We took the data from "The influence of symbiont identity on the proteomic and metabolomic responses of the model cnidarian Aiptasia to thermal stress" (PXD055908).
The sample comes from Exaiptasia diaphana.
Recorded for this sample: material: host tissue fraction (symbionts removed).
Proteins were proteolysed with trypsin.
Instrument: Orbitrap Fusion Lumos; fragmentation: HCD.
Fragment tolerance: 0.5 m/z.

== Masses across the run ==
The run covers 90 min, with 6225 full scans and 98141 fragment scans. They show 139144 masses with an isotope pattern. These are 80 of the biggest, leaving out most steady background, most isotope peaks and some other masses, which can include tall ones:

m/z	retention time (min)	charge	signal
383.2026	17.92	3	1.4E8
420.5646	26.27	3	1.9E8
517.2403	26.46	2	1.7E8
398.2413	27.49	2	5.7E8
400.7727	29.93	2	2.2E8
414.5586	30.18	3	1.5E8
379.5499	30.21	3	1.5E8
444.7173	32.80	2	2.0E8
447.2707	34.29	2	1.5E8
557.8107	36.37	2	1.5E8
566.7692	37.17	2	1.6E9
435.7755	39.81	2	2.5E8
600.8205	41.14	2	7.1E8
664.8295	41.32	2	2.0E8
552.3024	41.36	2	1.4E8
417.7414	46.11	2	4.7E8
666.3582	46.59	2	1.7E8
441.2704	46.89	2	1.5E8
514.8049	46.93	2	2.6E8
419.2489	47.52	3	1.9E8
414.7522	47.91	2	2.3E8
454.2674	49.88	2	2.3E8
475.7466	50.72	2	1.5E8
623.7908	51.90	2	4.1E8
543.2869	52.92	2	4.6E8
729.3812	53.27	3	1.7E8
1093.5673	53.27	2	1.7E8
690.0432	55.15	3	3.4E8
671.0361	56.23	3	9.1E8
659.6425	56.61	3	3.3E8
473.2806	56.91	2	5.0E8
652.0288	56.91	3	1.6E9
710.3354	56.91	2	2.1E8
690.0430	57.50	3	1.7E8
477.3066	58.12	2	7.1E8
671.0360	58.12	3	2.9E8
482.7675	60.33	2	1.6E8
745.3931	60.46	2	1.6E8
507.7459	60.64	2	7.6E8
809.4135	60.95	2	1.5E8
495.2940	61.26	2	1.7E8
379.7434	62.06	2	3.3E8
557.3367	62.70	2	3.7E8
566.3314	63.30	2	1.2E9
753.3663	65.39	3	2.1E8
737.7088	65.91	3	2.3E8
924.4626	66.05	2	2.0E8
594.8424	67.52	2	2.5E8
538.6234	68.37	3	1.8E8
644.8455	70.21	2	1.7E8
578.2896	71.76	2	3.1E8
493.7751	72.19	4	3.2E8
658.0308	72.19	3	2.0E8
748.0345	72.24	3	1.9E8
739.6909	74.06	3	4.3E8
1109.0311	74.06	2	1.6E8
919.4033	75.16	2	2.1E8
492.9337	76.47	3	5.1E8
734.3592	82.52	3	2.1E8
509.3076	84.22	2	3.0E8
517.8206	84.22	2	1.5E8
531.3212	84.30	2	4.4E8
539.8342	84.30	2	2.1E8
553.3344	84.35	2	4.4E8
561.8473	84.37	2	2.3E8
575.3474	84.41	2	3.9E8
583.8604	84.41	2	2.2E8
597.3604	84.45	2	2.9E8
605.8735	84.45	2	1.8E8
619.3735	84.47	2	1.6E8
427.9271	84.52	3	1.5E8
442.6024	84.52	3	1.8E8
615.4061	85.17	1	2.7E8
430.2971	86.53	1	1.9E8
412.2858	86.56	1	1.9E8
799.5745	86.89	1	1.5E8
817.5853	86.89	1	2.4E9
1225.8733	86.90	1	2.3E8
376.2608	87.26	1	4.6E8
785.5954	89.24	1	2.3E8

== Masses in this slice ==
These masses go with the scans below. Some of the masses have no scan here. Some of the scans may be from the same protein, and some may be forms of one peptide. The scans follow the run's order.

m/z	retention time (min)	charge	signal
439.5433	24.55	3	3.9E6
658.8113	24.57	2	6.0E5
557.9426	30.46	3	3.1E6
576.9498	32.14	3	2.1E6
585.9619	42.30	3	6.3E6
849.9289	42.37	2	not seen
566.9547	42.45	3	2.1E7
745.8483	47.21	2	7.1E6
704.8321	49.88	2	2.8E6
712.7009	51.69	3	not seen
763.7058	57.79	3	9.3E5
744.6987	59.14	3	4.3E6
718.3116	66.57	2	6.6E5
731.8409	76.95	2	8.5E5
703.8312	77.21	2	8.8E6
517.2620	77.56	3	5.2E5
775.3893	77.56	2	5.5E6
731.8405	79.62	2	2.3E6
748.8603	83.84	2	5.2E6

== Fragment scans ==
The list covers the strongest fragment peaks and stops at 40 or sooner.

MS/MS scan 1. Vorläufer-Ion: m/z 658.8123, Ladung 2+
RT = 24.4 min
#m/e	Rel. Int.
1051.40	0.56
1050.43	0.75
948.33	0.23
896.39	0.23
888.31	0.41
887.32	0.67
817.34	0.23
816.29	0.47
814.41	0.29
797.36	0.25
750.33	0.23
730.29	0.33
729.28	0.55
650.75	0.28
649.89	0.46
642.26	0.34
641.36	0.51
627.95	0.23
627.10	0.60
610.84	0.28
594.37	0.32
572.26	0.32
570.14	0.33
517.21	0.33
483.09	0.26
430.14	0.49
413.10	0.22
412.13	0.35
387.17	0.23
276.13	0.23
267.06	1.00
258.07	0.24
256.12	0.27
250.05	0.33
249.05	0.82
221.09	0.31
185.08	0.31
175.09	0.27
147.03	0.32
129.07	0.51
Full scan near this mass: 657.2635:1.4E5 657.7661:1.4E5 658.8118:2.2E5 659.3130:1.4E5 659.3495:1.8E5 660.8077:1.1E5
Likeliest peptide: EHYASPDIQEK
Estimated confidence: very strong
Not ruled out: none found
From: Spectrin alpha chain (A0A913XIN2)
Labelled peaks:
ion	m/z
y1-H2O	129.07
y1	147.03
b2-H2O	249.05
y2-H2O	258.07
b2	267.06
y2	276.13
y3-NH3	387.17
b3-H2O	412.13
b3	430.14
b4-H2O	483.09
y4	517.21
b5-H2O	570.14
y10++	594.37
p-H2O++	649.89
y6	729.28
y6 isotope	730.29
y7	816.29
y7 isotope	817.34
y8	887.32
y8 isotope	888.31
y9	1050.43
y9 isotope	1051.40

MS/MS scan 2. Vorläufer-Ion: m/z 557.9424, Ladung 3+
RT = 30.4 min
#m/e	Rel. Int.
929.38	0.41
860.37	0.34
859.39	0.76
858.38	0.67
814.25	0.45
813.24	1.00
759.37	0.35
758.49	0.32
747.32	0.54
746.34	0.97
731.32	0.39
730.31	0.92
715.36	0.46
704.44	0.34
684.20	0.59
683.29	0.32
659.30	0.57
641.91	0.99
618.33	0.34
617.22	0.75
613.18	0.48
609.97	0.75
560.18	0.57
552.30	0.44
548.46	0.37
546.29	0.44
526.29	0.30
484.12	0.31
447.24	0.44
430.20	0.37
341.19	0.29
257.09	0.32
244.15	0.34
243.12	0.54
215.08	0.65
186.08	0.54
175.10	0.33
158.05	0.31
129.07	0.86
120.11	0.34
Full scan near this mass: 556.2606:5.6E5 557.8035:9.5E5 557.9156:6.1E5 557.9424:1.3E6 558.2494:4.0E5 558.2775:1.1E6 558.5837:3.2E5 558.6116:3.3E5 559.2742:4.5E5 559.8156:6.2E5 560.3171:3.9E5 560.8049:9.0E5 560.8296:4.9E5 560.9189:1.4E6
Likeliest peptide: HQAFEAEIEANKER
Estimated confidence: very strong
Not ruled out: none found
From: Spectrin alpha chain (A0A913XIN2)
Labelled peaks:
ion	m/z
imm(F)	120.11
y1	175.10
y7++	430.20
b4	484.12
y4	546.29
b5	613.18
y5	617.22
y5 isotope	618.33
b6	684.20
y6	746.34
y6 isotope	747.32
b7	813.24
b7 isotope	814.25
y7	859.39
y7 isotope	860.37

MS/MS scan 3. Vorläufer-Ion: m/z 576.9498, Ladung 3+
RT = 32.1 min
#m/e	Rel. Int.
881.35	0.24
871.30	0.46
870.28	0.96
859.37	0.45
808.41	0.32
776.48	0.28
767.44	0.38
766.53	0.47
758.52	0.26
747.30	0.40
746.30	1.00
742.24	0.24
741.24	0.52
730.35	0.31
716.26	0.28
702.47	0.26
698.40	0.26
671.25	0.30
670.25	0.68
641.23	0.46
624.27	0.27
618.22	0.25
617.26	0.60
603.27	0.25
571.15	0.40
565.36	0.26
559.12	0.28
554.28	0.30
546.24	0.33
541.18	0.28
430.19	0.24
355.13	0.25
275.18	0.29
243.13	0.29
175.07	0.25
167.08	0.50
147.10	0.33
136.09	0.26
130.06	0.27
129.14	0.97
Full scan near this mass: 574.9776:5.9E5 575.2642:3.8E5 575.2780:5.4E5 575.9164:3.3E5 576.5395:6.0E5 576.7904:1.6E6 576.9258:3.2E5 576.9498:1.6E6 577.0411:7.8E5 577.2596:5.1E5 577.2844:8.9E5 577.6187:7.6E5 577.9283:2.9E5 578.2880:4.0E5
Compared with scan 2, this peptide measures about 57.02 Da heavier. Shared peaks include scan 2's y1, y4, y5, y6, y7 and y7++. Moved by the same mass: scan 2's b4 to 541.18, b5 to 670.25, b6 to 741.24, b7 to 870.28.
Likeliest peptide: H[+57.0215]QAFEAEIEANKER
Estimated confidence: moderate
Not ruled out: [+57.0215]-HQAFEAEIEANKER (very weak)
From: Spectrin alpha chain (A0A913XIN2), if the peptide is right
Labelled peaks (best match):
ion	m/z
a1	167.08
y1	175.07
y7++	430.19
b4	541.18
y4	546.24
p-H2O+++	571.15
y5	617.26
y5 isotope	618.22
b5	670.25
b5 isotope	671.25
b6	741.24
b6 isotope	742.24
y6	746.30
y6 isotope	747.30
y7	859.37
b7	870.28
b7 isotope	871.30

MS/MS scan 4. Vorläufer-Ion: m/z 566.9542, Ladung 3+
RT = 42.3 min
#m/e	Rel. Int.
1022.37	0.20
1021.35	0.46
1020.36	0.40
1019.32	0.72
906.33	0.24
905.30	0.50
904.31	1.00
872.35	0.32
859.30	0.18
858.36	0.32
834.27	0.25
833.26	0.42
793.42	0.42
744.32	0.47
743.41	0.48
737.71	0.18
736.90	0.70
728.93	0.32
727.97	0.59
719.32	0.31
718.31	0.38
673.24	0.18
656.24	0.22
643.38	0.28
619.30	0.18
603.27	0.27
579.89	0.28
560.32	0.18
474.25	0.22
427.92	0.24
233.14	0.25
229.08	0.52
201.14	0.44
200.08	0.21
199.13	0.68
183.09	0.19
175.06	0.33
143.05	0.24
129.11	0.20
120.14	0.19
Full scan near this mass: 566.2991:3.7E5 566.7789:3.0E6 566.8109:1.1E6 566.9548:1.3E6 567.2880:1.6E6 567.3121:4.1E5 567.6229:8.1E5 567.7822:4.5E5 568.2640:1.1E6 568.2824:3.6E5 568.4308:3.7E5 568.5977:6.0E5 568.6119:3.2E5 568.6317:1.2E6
Likeliest peptide: LIEANHYDSPAIAER
Estimated confidence: very strong
Not ruled out: none found
From: Spectrin alpha chain (A0A913XIN2)
Labelled peaks:
ion	m/z
y1	175.06
a2	199.13
y10++	579.89
y6	656.24
y13++	736.90
y7	743.41
y14++	793.42
y8	858.36
y8 isotope	859.30
y9	1021.35
y9 isotope	1022.37

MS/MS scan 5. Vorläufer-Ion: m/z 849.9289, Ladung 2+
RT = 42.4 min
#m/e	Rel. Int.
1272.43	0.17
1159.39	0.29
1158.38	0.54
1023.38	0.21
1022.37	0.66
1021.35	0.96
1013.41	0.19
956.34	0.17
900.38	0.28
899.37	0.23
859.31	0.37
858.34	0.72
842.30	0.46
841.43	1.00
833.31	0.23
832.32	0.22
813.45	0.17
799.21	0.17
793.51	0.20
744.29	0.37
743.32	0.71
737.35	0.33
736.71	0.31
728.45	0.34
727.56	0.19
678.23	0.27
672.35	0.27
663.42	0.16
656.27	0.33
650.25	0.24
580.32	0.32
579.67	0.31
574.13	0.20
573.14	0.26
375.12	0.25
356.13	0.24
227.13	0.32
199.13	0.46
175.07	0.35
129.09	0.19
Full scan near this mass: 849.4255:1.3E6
The same neutral mass as scan 4, in a different charge state and at about the same time. Recurring here: scan 4's y1, y6, y7, y8, y9, y10++, y13++ and y14++.
Likeliest peptide: LIEANHYDSPAIAER
Estimated confidence: very strong
Not ruled out: none found
From: Spectrin alpha chain (A0A913XIN2)
Labelled peaks:
ion	m/z
y1	175.07
a2	199.13
b2	227.13
b3	356.13
y3	375.12
y10++	579.67
a6	650.25
y6	656.27
y12-H2O++	663.42
y12++	672.35
b6	678.23
y13++	736.71
y7	743.32
y7 isotope	744.29
y14++	793.51
y8	858.34
y8 isotope	859.31
b8	956.34
y9	1021.35
y9 isotope	1022.37
y10	1158.38
y10 isotope	1159.39
y11	1272.43

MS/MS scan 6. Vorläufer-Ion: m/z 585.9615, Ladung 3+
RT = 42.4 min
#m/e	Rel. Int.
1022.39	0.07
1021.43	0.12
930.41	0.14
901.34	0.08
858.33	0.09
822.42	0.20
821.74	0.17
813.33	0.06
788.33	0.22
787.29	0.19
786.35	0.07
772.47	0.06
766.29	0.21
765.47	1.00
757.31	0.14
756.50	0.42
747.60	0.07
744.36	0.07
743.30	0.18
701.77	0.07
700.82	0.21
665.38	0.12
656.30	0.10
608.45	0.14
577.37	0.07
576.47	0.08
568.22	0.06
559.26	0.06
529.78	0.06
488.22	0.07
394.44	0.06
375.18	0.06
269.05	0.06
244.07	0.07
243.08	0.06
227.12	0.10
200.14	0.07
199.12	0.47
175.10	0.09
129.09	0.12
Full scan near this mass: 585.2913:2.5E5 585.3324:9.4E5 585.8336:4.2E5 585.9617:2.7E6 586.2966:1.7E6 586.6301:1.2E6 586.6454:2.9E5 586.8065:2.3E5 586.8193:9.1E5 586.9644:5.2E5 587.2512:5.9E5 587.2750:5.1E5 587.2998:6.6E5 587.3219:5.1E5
Against scan 5, the neutral mass is about 57.02 Da heavier. The peaks in common include scan 5's b2, y1, y3, y6, y7, y8 and y9. Moved by the same mass, divided by the ion's charge: that scan's y10++ to 608.45, y12++ to 700.82, y13++ to 765.47, y14++ to 821.74.
Likeliest peptide: LIEANH[+57.0215]YDSPAIAER
Estimated confidence: strong
Not ruled out: none found
From: Spectrin alpha chain (A0A913XIN2)
Labelled peaks:
ion	m/z
y1	175.10
a2	199.12
b2	227.12
y3	375.18
y4	488.22
y5	559.26
y10++	608.45
y6	656.30
y11++	665.38
y12++	700.82
y7	743.30
y7 isotope	744.36
y13-H2O++	756.50
y13++	765.47
y14++	821.74
y8	858.33
y9	1021.43
y9 isotope	1022.39

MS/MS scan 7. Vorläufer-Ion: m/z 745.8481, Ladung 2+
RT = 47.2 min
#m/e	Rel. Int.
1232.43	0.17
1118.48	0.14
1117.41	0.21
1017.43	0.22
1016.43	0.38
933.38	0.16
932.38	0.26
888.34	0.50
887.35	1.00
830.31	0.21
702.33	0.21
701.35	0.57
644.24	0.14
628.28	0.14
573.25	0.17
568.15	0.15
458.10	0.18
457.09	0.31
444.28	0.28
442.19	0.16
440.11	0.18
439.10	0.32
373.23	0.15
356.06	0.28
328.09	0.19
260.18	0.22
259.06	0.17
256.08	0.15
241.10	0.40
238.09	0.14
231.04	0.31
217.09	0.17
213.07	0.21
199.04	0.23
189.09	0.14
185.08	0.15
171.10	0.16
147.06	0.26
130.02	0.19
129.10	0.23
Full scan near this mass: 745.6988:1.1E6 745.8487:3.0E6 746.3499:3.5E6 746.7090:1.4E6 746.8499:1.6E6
Likeliest peptide: EEDTEGEGAEALIK
Estimated confidence: very strong
Not ruled out: none found
From: Spectrin alpha chain (A0A913XIN2)
Labelled peaks:
ion	m/z
y1-H2O	129.10
y1	147.06
a2	231.04
b2-H2O	241.10
b2	259.06
y2	260.18
b3-H2O	356.06
y3	373.23
y4	444.28
b4-H2O	457.09
y5	573.25
y6	644.24
y7	701.35
y7 isotope	702.33
y8	830.31
y9	887.35
y9 isotope	888.34
y10	1016.43
y10 isotope	1017.43
y11	1117.41
y11 isotope	1118.48
y12	1232.43

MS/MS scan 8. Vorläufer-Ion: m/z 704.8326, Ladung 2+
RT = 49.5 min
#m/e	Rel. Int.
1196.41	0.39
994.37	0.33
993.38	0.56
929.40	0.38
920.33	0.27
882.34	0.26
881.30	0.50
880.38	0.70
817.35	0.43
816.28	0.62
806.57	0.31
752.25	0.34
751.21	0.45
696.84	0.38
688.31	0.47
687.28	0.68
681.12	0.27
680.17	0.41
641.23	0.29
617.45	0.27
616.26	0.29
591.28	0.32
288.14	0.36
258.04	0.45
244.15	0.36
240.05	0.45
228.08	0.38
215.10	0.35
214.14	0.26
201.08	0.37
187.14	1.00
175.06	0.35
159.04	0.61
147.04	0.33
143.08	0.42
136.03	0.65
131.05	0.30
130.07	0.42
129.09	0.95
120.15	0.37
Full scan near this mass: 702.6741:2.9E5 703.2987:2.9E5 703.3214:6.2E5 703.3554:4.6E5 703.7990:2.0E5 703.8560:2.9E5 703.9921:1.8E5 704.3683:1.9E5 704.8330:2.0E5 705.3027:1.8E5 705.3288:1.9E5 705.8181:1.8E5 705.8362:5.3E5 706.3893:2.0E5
Likeliest peptide: SAEQLEAWM[+15.9949]ATR
Estimated confidence: very strong
Not ruled out: none found
From: Spectrin alpha chain (A0A913XIN2)
Labelled peaks:
ion	m/z
y1	175.06
b3	288.14
b6-NH3	641.23
y5	680.17
y6	751.21
y7	880.38
y7 isotope	881.30
y8	993.38
y8 isotope	994.37

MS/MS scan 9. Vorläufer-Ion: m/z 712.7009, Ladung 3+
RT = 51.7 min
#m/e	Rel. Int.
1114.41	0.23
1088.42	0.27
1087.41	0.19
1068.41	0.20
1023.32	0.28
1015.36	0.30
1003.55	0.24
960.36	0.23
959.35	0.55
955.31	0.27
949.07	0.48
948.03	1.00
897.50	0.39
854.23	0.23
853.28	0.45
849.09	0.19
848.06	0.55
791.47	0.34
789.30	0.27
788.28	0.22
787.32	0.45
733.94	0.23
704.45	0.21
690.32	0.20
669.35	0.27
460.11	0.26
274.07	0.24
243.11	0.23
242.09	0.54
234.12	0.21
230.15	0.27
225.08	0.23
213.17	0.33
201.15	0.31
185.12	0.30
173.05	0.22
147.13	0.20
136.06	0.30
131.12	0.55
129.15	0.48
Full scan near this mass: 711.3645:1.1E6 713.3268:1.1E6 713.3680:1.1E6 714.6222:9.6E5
Likeliest peptide: LQTVLDESYKD[+57.0215]PTNLQSK
Estimated confidence: strong
Not ruled out: none found
From: Spectrin alpha chain (A0A913XIN2)
Labelled peaks:
ion	m/z
y1-H2O	129.15
imm(Y)	136.06
y1	147.13
b2-NH3	225.08
y2	234.12
b2	242.09
y11++	669.35
y6	690.32
y12++	733.94
y7	787.32
y7 isotope	788.28
y13++	791.47
y14++	848.06
y15++	897.50
y16++	948.03
y8	959.35
y8 isotope	960.36
y9	1087.41

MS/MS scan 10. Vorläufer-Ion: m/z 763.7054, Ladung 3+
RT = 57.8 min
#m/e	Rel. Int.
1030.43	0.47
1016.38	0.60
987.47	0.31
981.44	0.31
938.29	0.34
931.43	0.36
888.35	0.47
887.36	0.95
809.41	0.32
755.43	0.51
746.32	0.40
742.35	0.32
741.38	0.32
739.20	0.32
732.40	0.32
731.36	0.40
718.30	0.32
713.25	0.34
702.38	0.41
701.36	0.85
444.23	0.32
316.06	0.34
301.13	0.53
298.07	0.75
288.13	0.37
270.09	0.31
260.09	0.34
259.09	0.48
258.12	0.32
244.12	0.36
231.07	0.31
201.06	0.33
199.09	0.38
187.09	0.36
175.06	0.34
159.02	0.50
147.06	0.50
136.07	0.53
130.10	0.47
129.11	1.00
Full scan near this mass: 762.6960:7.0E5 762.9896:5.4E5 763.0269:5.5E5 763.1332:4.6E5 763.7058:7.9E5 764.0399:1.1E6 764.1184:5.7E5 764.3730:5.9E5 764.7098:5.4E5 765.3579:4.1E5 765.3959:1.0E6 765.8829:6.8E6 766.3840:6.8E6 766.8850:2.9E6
Relative to scan 7, this peptide measures about 798.41 Da heavier. Shared peaks include that scan's y1, y2, y4, y7, y9 and y10.
Likeliest peptide: [+57.0215]-EEIIEKEEDTEGEGAEALIK
Estimated confidence: moderate
Not ruled out: E[+57.0215]EIIEKEEDTEGEGAEALIK (very weak)
From: Spectrin alpha chain (A0A913XIN2), if the peptide is right
Labelled peaks (best match):
ion	m/z
y1	147.06
a1	159.02
b1 or y3++	187.09
y2	260.09
a2	288.13
b2-H2O	298.07
b2	316.06
y4	444.23
y7	701.36
y7 isotope	702.38
y14++	746.32
y9	887.36
y9 isotope	888.35
y17++	931.43
y18++	987.47
y10	1016.38

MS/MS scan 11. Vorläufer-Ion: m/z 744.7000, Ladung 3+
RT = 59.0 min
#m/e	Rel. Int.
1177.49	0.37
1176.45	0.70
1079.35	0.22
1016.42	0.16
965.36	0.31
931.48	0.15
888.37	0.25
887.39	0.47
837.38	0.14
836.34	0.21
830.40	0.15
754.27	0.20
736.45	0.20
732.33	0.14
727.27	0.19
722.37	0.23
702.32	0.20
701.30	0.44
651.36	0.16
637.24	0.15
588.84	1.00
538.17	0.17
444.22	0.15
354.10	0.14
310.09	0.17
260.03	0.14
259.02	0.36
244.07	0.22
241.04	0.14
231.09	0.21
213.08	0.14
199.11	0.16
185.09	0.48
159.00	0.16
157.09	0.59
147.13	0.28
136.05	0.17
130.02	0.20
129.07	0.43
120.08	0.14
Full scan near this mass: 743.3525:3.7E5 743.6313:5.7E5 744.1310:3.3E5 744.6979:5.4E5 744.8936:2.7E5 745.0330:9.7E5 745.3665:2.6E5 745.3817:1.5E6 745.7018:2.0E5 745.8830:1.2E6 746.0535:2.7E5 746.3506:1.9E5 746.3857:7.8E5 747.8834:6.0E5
Against scan 7, the neutral mass is about 741.40 Da heavier. Shared peaks include scan 7's b2, y1, y4, y7, y9 and y10.
Likeliest peptide: EEIIEKEEDTEGEGAEALIK
Estimated confidence: strong
Not ruled out: none found
From: Spectrin alpha chain (A0A913XIN2)
Labelled peaks:
ion	m/z
y1-H2O	129.07
y1	147.13
a2	231.09
b2-H2O	241.04
b2	259.02
b3-H2O	354.10
y4	444.22
y7	701.30
y7 isotope	702.32
y8 or b15++	830.40
y9	887.39
y9 isotope	888.37
y10	1016.42

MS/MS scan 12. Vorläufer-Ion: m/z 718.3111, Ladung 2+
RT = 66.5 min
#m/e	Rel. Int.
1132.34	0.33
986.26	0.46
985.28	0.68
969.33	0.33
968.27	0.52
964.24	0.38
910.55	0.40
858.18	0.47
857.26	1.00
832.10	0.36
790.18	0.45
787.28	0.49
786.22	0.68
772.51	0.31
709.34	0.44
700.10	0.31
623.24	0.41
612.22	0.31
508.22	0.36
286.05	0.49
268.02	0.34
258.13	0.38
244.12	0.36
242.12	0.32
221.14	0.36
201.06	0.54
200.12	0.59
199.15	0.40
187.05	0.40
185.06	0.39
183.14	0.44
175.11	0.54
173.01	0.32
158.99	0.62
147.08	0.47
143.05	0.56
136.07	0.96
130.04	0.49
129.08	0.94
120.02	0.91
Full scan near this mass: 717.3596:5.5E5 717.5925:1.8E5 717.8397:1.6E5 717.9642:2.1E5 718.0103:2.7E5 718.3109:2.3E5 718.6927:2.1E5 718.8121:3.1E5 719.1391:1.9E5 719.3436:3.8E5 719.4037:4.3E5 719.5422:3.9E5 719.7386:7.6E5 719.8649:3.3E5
Likeliest peptide: DSTFQAYDEFGR
Estimated confidence: very strong
Not ruled out: none found
From: Spectrin alpha chain (A0A913XIN2)
Labelled peaks:
ion	m/z
imm(F)	120.02
imm(Y)	136.07
y1	175.11
b3-H2O	286.05
y4	508.22
y5	623.24
p-H2O++	709.34
y6	786.22
y7	857.26
y7 isotope	858.18
y8	985.28
y8 isotope	986.26
y9	1132.34

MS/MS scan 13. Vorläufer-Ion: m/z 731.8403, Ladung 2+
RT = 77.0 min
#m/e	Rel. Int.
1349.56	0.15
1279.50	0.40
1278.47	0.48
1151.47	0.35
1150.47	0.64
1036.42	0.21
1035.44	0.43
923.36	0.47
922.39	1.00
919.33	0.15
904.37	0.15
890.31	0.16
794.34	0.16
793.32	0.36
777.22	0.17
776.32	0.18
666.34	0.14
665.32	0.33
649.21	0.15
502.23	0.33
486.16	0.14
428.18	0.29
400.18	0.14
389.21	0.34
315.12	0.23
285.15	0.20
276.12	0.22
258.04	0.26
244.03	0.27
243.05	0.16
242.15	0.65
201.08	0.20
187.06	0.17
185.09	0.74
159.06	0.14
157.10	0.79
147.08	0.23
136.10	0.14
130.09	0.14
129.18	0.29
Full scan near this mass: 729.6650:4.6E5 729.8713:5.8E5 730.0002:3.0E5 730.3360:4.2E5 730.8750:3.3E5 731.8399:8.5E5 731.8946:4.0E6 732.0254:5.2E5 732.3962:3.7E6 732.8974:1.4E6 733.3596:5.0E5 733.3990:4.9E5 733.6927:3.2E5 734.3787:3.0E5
Likeliest peptide: unknown

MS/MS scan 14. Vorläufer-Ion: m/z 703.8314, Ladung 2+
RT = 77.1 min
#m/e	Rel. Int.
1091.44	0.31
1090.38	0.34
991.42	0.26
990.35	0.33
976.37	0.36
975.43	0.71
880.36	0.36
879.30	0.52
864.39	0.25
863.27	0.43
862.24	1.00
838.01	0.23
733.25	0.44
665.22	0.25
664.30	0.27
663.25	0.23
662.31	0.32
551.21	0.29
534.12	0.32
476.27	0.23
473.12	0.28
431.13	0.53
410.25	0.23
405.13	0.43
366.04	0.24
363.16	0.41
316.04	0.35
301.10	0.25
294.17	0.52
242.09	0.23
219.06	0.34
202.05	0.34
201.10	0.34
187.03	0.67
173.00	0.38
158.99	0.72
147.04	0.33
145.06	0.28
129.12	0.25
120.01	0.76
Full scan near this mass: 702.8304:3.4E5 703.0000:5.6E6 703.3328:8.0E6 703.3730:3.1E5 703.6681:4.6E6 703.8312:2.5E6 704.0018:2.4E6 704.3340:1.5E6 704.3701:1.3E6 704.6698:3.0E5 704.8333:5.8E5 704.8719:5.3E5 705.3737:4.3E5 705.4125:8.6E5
Likeliest peptide: DAEDIEAWISEK picked at isotope +1
Estimated confidence: very strong
Not ruled out: none found
From: Spectrin alpha chain (A0A913XIN2)
Labelled peaks:
ion	m/z
y1-H2O	129.12
y1	147.04
b2	187.03
b3	316.04
y3	363.16
b4	431.13
y4	476.27
y5	662.31
y6	733.25
y7	862.24
y7 isotope	863.27
y8	975.43
y8 isotope	976.37
y9	1090.38

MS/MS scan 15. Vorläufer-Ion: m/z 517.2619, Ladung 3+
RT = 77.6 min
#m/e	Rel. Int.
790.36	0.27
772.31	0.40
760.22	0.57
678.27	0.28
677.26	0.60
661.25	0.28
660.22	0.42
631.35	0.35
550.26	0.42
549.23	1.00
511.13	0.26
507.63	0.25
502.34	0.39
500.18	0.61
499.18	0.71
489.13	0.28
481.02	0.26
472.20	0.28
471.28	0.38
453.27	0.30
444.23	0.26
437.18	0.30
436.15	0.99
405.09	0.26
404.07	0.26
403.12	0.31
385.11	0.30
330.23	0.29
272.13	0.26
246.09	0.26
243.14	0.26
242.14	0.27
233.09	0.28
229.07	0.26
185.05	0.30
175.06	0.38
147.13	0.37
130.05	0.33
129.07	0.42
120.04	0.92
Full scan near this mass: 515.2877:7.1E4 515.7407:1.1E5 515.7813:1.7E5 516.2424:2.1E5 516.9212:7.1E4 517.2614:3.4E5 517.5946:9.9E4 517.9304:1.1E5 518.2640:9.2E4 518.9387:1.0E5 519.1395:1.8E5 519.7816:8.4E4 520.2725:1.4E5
Likeliest peptide: LDEC[+57.0215]LELQLFNR
Estimated confidence: very strong
Not ruled out: none found
From: Spectrin alpha chain (A0A913XIN2)
Labelled peaks:
ion	m/z
imm(F)	120.04
y1	175.06
b2	229.07
y2-NH3	272.13
y3	436.15
y4	549.23
y4 isotope	550.26
b10++	631.35
y5	677.26
y5 isotope	678.27
b6	760.22
y6	790.36

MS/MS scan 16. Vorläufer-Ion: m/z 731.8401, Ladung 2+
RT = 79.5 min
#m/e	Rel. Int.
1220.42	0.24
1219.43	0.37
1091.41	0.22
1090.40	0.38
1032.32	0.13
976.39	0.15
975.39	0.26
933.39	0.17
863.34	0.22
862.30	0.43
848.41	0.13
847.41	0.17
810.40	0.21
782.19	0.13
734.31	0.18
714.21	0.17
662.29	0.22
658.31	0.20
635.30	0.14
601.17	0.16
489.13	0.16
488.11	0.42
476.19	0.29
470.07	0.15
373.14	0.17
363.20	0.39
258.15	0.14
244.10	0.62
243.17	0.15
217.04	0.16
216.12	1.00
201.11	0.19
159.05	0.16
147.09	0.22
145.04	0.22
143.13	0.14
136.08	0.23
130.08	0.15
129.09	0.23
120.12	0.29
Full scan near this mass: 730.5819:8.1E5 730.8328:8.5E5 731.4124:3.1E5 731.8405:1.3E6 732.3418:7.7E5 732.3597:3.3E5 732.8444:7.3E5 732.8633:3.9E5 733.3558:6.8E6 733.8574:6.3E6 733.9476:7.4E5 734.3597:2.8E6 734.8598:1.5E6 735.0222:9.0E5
Likeliest peptide: [+57.0215]-DAEDIEAWISEK
Estimated confidence: weak
Not ruled out: D[+57.0215]AEDIEAWISEK (very weak)
From: Spectrin alpha chain (A0A913XIN2), if the peptide is right
Labelled peaks (best match):
ion	m/z
y1-H2O	129.09
a1	145.04
y1	147.09
imm(W)	159.05
a2	216.12
b2	244.10
y2-H2O	258.15
y3	363.20
b3	373.14
b4-H2O	470.07
y4	476.19
b4	488.11
b4 isotope	489.13
b5	601.17
y5	662.29
y7	862.30
y7 isotope	863.34
y8	975.39
y8 isotope	976.39
y9	1090.40
y9 isotope	1091.41
y10	1219.43
y10 isotope	1220.42

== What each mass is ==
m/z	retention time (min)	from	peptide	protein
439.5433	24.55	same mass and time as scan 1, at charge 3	EHYASPDIQEK	Spectrin alpha chain (A0A913XIN2)
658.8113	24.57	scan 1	EHYASPDIQEK	Spectrin alpha chain (A0A913XIN2)
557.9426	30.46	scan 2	HQAFEAEIEANKER	Spectrin alpha chain (A0A913XIN2)
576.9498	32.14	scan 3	H[+57.0215]QAFEAEIEANKER (uncertain)	Spectrin alpha chain (A0A913XIN2), if the peptide is right
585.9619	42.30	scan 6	LIEANH[+57.0215]YDSPAIAER	Spectrin alpha chain (A0A913XIN2)
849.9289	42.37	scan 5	LIEANHYDSPAIAER	Spectrin alpha chain (A0A913XIN2)
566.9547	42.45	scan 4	LIEANHYDSPAIAER	Spectrin alpha chain (A0A913XIN2)
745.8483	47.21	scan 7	EEDTEGEGAEALIK	Spectrin alpha chain (A0A913XIN2)
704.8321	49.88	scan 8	SAEQLEAWM[+15.9949]ATR	Spectrin alpha chain (A0A913XIN2)
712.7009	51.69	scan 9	LQTVLDESYKD[+57.0215]PTNLQSK	Spectrin alpha chain (A0A913XIN2)
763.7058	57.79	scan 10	[+57.0215]-EEIIEKEEDTEGEGAEALIK (uncertain)	Spectrin alpha chain (A0A913XIN2), if the peptide is right
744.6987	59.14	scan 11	EEIIEKEEDTEGEGAEALIK	Spectrin alpha chain (A0A913XIN2)
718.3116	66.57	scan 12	DSTFQAYDEFGR	Spectrin alpha chain (A0A913XIN2)
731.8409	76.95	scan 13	not assigned	-
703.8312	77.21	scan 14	DAEDIEAWISEK picked at isotope +1	Spectrin alpha chain (A0A913XIN2)
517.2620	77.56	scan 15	LDEC[+57.0215]LELQLFNR	Spectrin alpha chain (A0A913XIN2)
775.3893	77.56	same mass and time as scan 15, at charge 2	LDEC[+57.0215]LELQLFNR	Spectrin alpha chain (A0A913XIN2)
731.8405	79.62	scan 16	[+57.0215]-DAEDIEAWISEK (only a guess)	Spectrin alpha chain (A0A913XIN2), if the peptide is right
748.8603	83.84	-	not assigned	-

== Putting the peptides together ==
- Scans 1, 2, 4, 5, 6, 7, 8, 9, 11, 12, 14 and 15: 10 peptides of Spectrin alpha chain (A0A913XIN2). These scans cover residues 1339-1350, 1356-1366, 1388-1431, 1457-1471, 1505-1534 and 1538-1551 of its 2413 residues. Scans 3, 10 and 16 may belong here too.